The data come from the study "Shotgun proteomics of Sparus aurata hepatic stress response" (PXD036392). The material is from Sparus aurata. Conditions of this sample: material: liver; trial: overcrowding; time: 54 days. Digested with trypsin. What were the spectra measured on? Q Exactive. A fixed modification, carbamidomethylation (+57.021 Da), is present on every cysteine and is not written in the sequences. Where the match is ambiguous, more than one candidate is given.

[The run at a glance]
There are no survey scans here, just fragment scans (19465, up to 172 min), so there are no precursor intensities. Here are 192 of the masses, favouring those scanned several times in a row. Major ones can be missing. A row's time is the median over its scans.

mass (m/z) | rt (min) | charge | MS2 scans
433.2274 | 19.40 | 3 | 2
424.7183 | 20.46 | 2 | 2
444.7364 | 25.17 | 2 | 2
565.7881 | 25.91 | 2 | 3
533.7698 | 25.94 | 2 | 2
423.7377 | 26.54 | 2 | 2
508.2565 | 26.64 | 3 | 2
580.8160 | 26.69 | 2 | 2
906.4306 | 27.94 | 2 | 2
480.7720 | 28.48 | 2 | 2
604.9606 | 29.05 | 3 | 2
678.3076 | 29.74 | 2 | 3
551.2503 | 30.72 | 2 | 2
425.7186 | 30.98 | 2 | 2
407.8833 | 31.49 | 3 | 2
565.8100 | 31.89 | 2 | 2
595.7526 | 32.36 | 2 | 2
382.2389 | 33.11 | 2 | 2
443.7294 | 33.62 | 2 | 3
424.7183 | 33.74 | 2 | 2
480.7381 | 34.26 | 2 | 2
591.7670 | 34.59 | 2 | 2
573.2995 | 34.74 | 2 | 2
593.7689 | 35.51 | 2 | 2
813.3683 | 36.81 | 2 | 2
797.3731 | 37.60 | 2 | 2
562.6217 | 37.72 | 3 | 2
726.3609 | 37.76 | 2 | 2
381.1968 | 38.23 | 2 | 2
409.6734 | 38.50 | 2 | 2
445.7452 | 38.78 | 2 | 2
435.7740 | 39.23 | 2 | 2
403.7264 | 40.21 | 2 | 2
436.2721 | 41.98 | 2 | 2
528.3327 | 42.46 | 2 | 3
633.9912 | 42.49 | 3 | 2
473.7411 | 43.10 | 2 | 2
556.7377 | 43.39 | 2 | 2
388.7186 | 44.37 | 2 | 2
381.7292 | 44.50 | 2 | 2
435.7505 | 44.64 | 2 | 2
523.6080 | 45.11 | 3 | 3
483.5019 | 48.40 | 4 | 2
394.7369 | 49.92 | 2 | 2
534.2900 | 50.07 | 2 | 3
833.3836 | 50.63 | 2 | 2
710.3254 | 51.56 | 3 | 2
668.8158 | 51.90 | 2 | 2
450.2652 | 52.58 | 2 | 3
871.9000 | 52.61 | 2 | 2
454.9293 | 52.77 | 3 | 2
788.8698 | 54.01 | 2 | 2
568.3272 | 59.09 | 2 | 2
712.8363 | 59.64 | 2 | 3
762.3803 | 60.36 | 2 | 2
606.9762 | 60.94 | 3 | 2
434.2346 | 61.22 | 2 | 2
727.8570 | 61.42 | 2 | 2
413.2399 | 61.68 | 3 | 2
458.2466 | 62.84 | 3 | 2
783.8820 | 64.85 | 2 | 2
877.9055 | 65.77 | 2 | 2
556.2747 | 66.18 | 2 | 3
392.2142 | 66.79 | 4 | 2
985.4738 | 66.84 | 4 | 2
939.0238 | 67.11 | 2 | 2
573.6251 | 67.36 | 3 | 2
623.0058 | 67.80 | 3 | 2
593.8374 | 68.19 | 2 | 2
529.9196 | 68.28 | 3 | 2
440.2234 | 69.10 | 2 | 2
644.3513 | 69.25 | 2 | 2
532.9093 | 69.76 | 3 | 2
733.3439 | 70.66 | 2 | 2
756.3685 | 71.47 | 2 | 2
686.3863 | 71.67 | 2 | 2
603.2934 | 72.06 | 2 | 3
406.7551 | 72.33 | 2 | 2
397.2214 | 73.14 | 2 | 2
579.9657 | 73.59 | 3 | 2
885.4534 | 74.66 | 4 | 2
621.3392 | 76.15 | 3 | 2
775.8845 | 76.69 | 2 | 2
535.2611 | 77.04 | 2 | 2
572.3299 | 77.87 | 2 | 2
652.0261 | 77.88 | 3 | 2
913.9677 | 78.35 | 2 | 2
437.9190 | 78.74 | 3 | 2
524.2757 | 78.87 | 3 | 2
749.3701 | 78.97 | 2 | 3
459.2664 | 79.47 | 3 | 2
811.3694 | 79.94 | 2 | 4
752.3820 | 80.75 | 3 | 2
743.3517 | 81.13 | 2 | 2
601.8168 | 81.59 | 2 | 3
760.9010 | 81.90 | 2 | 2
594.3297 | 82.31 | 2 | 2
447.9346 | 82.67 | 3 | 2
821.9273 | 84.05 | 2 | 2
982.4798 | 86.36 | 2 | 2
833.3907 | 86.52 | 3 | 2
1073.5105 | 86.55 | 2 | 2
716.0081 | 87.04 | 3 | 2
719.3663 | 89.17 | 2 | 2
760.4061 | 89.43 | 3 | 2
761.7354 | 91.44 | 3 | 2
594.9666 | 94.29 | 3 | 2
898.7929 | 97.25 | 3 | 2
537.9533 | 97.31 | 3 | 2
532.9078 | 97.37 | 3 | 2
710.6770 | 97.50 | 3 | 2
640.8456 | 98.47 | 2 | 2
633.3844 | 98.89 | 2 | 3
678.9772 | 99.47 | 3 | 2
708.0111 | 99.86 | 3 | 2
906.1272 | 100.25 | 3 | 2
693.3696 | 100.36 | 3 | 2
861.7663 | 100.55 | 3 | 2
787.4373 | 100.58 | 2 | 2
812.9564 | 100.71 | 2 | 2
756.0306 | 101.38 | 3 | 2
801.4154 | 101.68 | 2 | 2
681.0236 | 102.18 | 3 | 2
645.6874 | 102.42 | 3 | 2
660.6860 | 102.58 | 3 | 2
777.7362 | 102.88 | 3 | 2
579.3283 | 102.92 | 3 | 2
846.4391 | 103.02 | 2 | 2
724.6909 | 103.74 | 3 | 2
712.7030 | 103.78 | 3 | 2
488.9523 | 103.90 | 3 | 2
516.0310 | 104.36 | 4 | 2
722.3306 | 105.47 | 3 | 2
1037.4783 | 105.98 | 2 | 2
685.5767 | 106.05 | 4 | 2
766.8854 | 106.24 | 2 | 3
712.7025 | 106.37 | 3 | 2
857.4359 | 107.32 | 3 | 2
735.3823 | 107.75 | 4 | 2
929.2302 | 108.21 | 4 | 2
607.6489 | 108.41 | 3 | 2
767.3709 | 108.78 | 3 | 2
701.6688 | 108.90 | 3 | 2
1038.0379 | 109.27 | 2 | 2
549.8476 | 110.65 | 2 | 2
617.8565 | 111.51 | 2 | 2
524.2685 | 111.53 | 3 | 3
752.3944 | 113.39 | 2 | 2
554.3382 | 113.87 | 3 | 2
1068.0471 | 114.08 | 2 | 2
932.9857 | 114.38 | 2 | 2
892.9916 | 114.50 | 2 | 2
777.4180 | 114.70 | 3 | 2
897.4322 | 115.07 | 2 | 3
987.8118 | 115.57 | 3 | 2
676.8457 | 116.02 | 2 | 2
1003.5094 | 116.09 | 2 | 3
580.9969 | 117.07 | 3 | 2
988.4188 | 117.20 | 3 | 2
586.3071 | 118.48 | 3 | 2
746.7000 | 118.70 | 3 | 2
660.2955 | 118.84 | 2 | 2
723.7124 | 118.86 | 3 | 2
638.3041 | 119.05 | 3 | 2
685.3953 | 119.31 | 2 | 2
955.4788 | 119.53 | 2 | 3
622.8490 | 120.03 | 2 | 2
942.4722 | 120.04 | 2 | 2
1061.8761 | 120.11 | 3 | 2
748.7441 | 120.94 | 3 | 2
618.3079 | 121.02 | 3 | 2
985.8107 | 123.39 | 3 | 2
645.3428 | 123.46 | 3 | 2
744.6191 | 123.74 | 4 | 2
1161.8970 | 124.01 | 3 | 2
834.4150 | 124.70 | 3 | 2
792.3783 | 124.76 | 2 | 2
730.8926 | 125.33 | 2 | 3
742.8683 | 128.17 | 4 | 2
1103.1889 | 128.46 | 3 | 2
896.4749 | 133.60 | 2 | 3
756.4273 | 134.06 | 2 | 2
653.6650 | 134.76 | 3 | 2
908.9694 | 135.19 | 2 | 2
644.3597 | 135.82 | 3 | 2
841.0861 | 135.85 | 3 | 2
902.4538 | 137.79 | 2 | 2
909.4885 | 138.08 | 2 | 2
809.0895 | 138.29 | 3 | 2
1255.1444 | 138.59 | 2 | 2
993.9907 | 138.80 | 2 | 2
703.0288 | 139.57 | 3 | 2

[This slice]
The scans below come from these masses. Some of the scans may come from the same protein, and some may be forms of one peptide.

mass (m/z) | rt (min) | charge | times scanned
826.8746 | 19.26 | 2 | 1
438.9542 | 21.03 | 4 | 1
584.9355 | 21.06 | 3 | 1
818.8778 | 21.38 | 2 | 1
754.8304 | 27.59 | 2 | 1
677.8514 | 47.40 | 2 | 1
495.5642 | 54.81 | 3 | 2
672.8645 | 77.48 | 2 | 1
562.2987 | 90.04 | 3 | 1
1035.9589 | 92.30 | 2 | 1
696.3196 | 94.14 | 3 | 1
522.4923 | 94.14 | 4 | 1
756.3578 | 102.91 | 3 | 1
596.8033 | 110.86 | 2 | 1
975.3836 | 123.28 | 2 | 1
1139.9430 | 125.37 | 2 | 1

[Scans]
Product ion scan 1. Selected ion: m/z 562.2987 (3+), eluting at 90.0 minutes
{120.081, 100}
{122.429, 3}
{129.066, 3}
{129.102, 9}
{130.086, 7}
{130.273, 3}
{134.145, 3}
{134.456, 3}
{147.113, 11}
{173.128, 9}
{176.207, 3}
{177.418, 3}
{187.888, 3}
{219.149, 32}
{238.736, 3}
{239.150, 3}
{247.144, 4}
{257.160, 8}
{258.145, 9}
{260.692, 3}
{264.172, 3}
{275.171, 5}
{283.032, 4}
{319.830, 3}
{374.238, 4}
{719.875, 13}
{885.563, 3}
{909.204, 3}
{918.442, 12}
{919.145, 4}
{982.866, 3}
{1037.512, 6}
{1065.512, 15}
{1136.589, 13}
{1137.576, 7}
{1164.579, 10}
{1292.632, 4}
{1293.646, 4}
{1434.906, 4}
Peak assignments: y1 +K (147.113) | y2 +Q (275.171) | y3 +V (374.238) | y12 2+ (719.875) | b2 +FV (247.144) | b10 (1164.579) | y1-H2O (129.102) | y1-NH3 (130.086) | y2-H2O (257.160) | y2-NH3 (258.145) | b11-H2O (1293.646) | a2 (219.149) | a10 (1136.589) | imm F (120.081)
Proposed peptide: FVSINDRFNAFVQK [90%]

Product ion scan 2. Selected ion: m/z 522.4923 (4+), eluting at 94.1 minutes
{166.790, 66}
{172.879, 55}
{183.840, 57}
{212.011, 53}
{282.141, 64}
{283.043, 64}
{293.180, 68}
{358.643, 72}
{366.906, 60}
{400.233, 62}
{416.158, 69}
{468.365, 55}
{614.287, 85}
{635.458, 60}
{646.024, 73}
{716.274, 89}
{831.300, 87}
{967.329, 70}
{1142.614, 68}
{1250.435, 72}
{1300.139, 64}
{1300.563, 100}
Peak assignments: y5 (716.274) | y5 2+ (358.643) | y6 +D (831.300) | y6 2+ (416.158) | b5 (614.287)
Proposed peptide: DNIRDITDSLIDHCEDR [60%]

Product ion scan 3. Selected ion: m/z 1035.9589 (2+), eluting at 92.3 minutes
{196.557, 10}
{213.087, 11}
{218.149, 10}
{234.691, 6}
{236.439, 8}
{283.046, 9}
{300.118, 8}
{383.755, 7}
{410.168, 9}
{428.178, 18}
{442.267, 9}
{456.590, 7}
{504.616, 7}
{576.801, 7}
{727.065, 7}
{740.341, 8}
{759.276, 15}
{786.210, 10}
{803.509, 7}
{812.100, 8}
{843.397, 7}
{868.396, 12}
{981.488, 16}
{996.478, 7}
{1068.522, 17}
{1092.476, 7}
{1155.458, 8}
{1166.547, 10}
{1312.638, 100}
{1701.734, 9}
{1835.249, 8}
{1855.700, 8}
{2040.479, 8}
Peak assignments: y2 +AK (218.149) | y6 (740.341) | y7 +Q (868.396) | y8 +L (981.488) | y9 +S (1068.522) | y11 +PF (1312.638) | b7 (759.276) | int(DP) (213.087) | int(PDS) (300.118) | int(PDSQ) (428.178)
Proposed peptide: DTDPDSQPFSLQETYEAK [90%]

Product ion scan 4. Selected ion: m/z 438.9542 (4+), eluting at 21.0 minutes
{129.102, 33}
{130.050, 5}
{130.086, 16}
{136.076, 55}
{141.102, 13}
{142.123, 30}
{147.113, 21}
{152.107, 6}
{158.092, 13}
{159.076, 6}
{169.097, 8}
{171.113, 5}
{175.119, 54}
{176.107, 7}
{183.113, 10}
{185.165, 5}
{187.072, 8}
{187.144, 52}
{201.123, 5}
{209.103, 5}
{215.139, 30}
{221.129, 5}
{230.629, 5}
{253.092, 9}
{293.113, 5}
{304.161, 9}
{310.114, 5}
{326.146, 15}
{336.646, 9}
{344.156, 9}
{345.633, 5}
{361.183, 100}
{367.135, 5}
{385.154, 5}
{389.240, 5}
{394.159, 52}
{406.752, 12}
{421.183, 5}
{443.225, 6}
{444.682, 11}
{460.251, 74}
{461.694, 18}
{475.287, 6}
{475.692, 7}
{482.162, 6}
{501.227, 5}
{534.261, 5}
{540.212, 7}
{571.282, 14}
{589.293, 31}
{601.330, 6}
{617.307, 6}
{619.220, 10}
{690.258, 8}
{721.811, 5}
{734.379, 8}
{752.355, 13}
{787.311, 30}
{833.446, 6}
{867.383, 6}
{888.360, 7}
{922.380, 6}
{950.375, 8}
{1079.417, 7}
Peak assignments: y1 +R (175.119) | y2 +E (304.161) | y3 +G (361.183) | y4 +V (460.251) | y4 2+ (230.629) | y5 +E (589.293) | y6 +Y (752.355) | y7 +D (867.383) | b2 +IT (215.139) | b9 2+ (501.227) | y1-NH3 (158.092) | y3-NH3 (344.156) | y4-NH3 (443.225) | y5-H2O (571.282) | b6-H2O (617.307) | a2 (187.144) | int(PA-CO) (141.102) | int(GE-CO) (159.076) | int(PA) (169.097) | int(GE) (187.072) | int(AH) (209.103) | int(HD) (253.092) | int(YE) (293.113) | int(DHN) (367.135) | int(PAHD) (421.183) | int(DHND) (482.162) | imm Y (136.076)
Proposed peptide: ITPAHDHNDYEVGER [99%]

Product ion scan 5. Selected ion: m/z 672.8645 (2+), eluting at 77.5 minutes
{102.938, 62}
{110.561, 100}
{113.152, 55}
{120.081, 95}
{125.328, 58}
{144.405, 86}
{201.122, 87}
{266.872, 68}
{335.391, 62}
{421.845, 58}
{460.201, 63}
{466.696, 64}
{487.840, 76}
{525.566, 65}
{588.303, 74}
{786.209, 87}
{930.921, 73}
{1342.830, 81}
Peak assignments: y4 (460.201) | y5 +K (588.303) | b2 +LS (201.122)
Proposed peptide: LSMALLQKPQES [90%]

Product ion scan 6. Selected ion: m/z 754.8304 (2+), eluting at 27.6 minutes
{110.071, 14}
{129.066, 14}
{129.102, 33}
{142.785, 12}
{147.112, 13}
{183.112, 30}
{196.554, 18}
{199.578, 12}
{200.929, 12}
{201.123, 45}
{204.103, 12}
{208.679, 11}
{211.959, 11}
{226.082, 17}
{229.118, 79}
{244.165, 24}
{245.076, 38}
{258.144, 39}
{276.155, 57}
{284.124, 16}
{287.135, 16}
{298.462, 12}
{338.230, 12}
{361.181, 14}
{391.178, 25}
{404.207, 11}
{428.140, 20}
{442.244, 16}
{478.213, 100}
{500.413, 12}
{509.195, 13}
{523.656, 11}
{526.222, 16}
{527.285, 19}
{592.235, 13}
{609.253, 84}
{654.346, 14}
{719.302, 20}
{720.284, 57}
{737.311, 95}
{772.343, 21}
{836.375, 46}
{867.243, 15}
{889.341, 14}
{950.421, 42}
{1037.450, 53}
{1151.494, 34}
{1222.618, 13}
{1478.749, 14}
Peak assignments: y1 +K (147.112) | y2 +E (276.155) | y3 +D (391.178) | y4 +S (478.213) | y5 +M (609.253) | y6 +Q (737.311) | y7 +V (836.375) | y8 +N (950.421) | y9 +S (1037.450) | y10 +N (1151.494) | b2 +LD (229.118) | b7 (772.343) | y1-H2O (129.102) | y2-H2O (258.144) | y6-H2O (719.302) | y6-NH3 (720.284) | a2 (201.123) | int(DE) (245.076)
Proposed peptide: LDENSNVQMSDEK [99%]

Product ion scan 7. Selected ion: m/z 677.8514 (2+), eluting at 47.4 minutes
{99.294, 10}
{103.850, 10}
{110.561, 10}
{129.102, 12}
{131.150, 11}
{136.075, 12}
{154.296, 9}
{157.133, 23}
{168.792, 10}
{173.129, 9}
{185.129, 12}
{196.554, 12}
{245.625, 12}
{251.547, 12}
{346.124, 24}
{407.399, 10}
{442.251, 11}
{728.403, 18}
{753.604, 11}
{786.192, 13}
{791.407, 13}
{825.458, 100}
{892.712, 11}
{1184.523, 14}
Peak assignments: y7 (728.403) | y8 +P (825.458) | b2 +AL (185.129) | a2 (157.133) | int(TED) (346.124)
Proposed peptide: ALTEDPPASLNAR [90%]

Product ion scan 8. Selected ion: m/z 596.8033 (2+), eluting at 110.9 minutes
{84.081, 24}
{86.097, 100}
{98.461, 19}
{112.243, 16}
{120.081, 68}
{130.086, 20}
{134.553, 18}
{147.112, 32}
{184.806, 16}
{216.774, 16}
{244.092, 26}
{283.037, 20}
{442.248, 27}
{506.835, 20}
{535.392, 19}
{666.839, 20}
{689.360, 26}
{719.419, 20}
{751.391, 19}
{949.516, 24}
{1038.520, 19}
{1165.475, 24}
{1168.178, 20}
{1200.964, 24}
Peak assignments: y1 +K (147.112) | y5 (689.360) | y7 +FI (949.516) | b2 +EN (244.092) | y1-NH3 (130.086) | imm K-NH3 (84.081) | imm L/I (86.097) | imm F (120.081)
Proposed peptide: ENFIQEVWK [50%]

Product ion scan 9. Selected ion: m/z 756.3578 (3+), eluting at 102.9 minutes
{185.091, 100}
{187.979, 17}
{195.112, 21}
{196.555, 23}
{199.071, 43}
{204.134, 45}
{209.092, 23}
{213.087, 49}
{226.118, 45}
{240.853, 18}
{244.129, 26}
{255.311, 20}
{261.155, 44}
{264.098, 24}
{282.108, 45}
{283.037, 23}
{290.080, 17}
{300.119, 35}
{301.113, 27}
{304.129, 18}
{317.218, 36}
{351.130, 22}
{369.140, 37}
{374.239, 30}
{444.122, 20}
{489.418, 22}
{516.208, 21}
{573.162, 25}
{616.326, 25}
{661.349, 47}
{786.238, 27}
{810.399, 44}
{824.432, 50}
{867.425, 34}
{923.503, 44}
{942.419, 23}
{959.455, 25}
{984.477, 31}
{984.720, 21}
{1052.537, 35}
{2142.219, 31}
Peak assignments: y2 +NK (261.155) | y3 +L (374.239) | y6 +GTE (661.349) | y14 2+ (810.399) | y15 2+ +N (867.425) | y17 2+ +SF (984.477) | b2 +DP (213.087) | b3 +S (300.119) | y2-NH3 (244.129) | b3-H2O (282.108) | b4-H2O (369.140) | b5-H2O (516.208) | a2 (185.091)
Proposed peptide: DPSSFNPDRFLNTDGTELNK [90%]

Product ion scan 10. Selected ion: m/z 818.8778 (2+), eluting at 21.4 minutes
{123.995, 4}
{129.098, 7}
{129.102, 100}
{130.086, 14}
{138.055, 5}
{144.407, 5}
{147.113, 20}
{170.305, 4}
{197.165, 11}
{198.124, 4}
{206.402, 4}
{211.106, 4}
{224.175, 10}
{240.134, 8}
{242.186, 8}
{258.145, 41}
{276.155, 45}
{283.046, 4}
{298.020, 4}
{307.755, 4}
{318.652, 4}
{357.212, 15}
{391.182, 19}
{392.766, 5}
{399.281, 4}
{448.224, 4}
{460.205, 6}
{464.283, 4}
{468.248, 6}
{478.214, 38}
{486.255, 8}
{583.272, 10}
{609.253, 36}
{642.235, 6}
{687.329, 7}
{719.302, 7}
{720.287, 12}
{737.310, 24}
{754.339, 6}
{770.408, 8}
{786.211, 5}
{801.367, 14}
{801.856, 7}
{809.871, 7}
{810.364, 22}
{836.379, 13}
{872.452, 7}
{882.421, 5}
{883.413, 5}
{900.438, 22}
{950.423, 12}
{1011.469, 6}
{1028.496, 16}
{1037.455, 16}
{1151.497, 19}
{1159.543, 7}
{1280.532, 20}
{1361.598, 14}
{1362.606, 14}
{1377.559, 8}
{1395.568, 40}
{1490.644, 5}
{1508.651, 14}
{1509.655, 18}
Relative to scan 6, this peptide measures about 128.09 Da heavier. The peaks in common include that scan's y3, y4, y5, y6, y7, y8, y9 and y10. Shifted by that mass: scan 6's b2 to 357.212 (b3 here), b7 to 900.438 (b8 here).
Peak assignments: y1 +K (147.113) | y2 +E (276.155) | y3 +D (391.182) | y4 +S (478.214) | y5 +M (609.253) | y6 +Q (737.310) | y7 +V (836.379) | y8 +N (950.423) | y9 +S (1037.455) | y10 +N (1151.497) | y11 +E (1280.532) | y12 +D (1395.568) | y13 +L (1508.651) | b2 +KL (242.186) | b3 +D (357.212) | b4 +E (486.255) | b6 +NS (687.329) | b7 +N (801.367) | b8 +V (900.438) | b9 +Q (1028.496) | b10 +M (1159.543) | b12 +SD (1361.598) | b13 +E (1490.644) | y1-H2O (129.102) | y1-NH3 (130.086) | y2-H2O (258.145) | y4-H2O (460.205) | y6-H2O (719.302) | y6-NH3 (720.287) | y12-H2O (1377.559) | b2-H2O (224.175) | b4-H2O (468.248) | b5-NH3 (583.272) | b8-H2O (882.421) | b8-NH3 (883.413) | b9-NH3 (1011.469) | p-H2O 2+ (809.871) | p-NH3 2+ (810.364) | b12 iso1 (1362.606) | y13 iso1 (1509.655)
Proposed peptide: KLDENSNVQMSDEK [99%]

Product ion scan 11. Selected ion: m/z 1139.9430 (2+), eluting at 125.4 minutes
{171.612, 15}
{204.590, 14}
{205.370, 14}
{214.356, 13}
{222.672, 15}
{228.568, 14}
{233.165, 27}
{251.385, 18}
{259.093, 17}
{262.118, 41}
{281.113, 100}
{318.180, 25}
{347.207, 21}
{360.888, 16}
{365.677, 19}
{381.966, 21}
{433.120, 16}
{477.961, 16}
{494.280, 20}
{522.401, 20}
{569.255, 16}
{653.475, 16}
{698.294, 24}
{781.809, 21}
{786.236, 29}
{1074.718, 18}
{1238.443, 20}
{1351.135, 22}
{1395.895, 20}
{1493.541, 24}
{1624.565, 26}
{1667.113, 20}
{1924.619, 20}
Peak assignments: y2 +FD (281.113) | b2 +EE (259.093) | b13 (1493.541) | b14 +M (1624.565) | b5-H2O (569.255) | b6-H2O (698.294) | int(GFG) (262.118) | int(FGL) (318.180) | int(SDDD) (433.120)
Proposed peptide: EEAKEESEESDDDMGFGLFD [60%]

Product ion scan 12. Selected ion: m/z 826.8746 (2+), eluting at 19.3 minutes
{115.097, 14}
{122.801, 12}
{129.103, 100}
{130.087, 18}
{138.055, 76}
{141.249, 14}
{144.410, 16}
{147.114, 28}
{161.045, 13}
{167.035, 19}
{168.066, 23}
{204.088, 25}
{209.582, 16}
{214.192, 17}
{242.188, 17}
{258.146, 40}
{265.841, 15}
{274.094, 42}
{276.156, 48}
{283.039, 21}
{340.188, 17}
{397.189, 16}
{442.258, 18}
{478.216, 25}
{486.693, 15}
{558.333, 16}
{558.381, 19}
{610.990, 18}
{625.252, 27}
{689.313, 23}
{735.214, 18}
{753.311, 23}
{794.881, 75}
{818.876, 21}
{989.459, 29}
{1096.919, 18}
Relative to scan 10, the neutral mass is about 15.99 Da heavier. The peaks in common include that scan's b2, y1, y2 and y4. Shifted by that mass: that scan's y5 to 625.252, y6 to 753.311.
Peak assignments: y1 +K (147.114) | y2 +E (276.156) | y4 +SD (478.216) | y5 +M[Oxidation] (625.252) | y6 +Q (753.311) | b2 +KL (242.188) | y1-H2O (129.103) | y1-NH3 (130.087) | y2-H2O (258.146) | y6-CH4SO (689.313) | y9-CH4SO (989.459) | b3-NH3 (340.188) | a2 (214.192) | p-CH4SO 2+ (794.881)
Proposed peptide: KLDENSNVQM[Oxidation]SDEK [90%]

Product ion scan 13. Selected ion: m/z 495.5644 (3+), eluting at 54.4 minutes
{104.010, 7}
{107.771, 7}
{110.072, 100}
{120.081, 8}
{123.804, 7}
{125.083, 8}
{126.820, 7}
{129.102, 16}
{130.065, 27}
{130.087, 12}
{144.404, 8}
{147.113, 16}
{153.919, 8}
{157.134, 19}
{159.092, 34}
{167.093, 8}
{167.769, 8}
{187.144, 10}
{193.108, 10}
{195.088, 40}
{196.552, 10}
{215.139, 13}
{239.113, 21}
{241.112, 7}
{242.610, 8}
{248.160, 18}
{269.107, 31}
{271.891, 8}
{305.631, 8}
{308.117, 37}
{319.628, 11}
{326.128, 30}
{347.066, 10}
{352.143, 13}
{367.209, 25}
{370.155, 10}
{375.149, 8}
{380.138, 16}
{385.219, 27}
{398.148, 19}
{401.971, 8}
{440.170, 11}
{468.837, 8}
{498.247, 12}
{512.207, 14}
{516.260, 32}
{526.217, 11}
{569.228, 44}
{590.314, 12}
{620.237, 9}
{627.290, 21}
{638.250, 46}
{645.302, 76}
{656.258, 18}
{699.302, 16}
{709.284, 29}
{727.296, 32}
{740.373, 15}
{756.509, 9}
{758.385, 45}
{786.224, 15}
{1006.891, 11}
Peak assignments: y1 +K (147.113) | y2 +T (248.160) | y3 +H (385.219) | y4 +M (516.260) | y5 +E (645.302) | y6 +L (758.385) | b2 +HG (195.088) | b3 +M (326.128) | b4 +W (512.207) | b5 +G (569.228) | b6 +S (656.258) | b7 +A (727.296) | y1-H2O (129.102) | y1-NH3 (130.087) | y3-H2O (367.209) | y4-H2O (498.247) | y5-H2O (627.290) | y6-H2O (740.373) | b3-H2O (308.117) | b6-H2O (638.250) | b6-H2O 2+ (319.628) | b7-H2O (709.284) | a2 (167.093) | a7 (699.302) | int(HT) (239.113) | int(MH-CO) (241.112) | int(MH) (269.107) | int(MHT-H2O) (352.143) | int(MHT) (370.155) | int(GMW) (375.149) | int(EMH-H2O) (380.138) | int(EMH) (398.148) | imm H (110.072) | imm W (159.092)
Proposed peptide: HGMWGSALEMHTK [99%]

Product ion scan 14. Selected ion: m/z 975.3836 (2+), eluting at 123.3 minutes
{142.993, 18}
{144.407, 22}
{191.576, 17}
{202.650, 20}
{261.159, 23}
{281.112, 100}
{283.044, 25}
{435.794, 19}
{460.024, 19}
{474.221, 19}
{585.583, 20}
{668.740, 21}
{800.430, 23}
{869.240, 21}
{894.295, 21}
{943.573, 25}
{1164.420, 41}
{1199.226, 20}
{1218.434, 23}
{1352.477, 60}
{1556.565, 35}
Peak assignments: y2 +FD (281.112) | b4 (474.221) | b10 (1164.420) | b12 +MG (1352.477) | b14 +FG (1556.565) | int(LF) (261.159)
Proposed peptide: KEESEESDDDMGFGLFD [90%]

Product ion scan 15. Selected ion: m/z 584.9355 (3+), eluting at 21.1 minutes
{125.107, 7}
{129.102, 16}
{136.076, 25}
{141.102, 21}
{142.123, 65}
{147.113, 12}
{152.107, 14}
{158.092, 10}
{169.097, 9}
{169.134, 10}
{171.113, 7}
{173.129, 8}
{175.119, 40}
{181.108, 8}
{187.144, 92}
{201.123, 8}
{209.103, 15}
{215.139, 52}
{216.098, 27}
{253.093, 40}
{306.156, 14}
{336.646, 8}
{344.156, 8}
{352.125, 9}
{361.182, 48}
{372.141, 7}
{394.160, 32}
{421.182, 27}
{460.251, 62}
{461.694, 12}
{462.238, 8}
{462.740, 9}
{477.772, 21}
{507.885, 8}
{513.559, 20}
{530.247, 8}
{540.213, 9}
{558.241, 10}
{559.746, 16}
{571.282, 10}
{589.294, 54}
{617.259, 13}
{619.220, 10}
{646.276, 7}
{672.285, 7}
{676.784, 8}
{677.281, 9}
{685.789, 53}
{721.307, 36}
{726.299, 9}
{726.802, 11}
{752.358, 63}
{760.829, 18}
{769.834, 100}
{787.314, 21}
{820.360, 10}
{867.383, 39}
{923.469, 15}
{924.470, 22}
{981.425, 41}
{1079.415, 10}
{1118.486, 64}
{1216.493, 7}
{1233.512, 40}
The same neutral mass as scan 4, in a different charge state and at about the same time. Recurring here: that scan's b2, y1, y3, y4, y5, y6 and y7.
Peak assignments: y1 +R (175.119) | y3 +GE (361.182) | y4 +V (460.251) | y5 +E (589.294) | y6 +Y (752.358) | y7 +D (867.383) | y8 +N (981.425) | y9 +H (1118.486) | y9 2+ (559.746) | y10 +D (1233.512) | y10 2+ (617.259) | y11 2+ +H (685.789) | y12 2+ +A (721.307) | y13 2+ +P (769.834) | y13 3+ (513.559) | y14 2+ +T (820.360) | b2 +IT (215.139) | y1-NH3 (158.092) | y3-NH3 (344.156) | y5-H2O (571.282) | y10-NH3 (1216.493) | y11-H2O 2+ (676.784) | y11-NH3 2+ (677.281) | y13-H2O 2+ (760.829) | a2 (187.144) | int(PA-CO) (141.102) | int(PA) (169.097) | int(AH-CO) (181.108) | int(AH) (209.103) | int(HD) (253.093) | int(PAH) (306.156) | int(PAHD) (421.182) | int(PAHDH) (558.241) | int(PAHDHN) (672.285) | imm Y (136.076)
Proposed peptide: ITPAHDHNDYEVGER [99%]

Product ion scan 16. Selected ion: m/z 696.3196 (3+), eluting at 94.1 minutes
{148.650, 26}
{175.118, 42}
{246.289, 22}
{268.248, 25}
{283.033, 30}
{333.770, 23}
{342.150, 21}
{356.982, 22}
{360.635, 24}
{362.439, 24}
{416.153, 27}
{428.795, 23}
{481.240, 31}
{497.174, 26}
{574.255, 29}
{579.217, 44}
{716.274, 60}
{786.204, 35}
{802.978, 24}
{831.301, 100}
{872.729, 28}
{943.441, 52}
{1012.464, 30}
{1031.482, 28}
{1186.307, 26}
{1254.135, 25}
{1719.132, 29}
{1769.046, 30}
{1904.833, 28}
Peak assignments: y1 +R (175.118) | y4 +CED (579.217) | y5 +H (716.274) | y6 +D (831.301) | y6 2+ (416.153) | b8 (943.441) | b9-H2O (1012.464)
Proposed peptide: DNIRDITDSLIDHCEDR [90%]

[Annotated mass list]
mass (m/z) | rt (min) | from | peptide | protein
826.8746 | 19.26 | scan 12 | KLDENSNVQM[Oxidation]SDEK | cyp1a1
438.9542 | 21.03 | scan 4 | ITPAHDHNDYEVGER | VARS1
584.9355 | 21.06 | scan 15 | ITPAHDHNDYEVGER | VARS1
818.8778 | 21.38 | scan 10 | KLDENSNVQMSDEK | cyp1a1
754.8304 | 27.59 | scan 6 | LDENSNVQMSDEK | cyp1a1
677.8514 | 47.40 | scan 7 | ALTEDPPASLNAR | VARS1
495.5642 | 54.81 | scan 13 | HGMWGSALEMHTK | BHMT
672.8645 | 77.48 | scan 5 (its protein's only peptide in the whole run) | LSMALLQKPQES | TMEM14C (rests on one peptide)
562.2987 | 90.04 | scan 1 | FVSINDRFNAFVQK | cyp1a1
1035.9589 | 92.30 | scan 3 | DTDPDSQPFSLQETYEAK | SEPTIN8
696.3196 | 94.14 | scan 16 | DNIRDITDSLIDHCEDR | cyp1a1
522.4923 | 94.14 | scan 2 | DNIRDITDSLIDHCEDR (uncertain) | cyp1a1, if the peptide is right
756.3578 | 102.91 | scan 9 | DPSSFNPDRFLNTDGTELNK | cyp1a1
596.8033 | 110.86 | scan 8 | ENFIQEVWK (only a guess) | VARS1, if the peptide is right
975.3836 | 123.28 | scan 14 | KEESEESDDDMGFGLFD | RPLP0
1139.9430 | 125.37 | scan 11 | EEAKEESEESDDDMGFGLFD (uncertain) | RPLP0, if the peptide is right

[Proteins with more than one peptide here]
- Scans 1, 6, 9, 10, 12 and 16: 5 peptides of Cytochrome P450 1A1 (cyp1a1, O42457). These scans cover residues 256-269, 281-311 and 428-447 of its 521 residues. Scan 2 may belong here too.
- Scans 4, 7 and 15: 2 peptides of Valine--tRNA ligase (VARS1, A0A671YKS2). These scans cover residues 32-44 and 599-613 of its 1277 residues. Scan 8 may belong here too.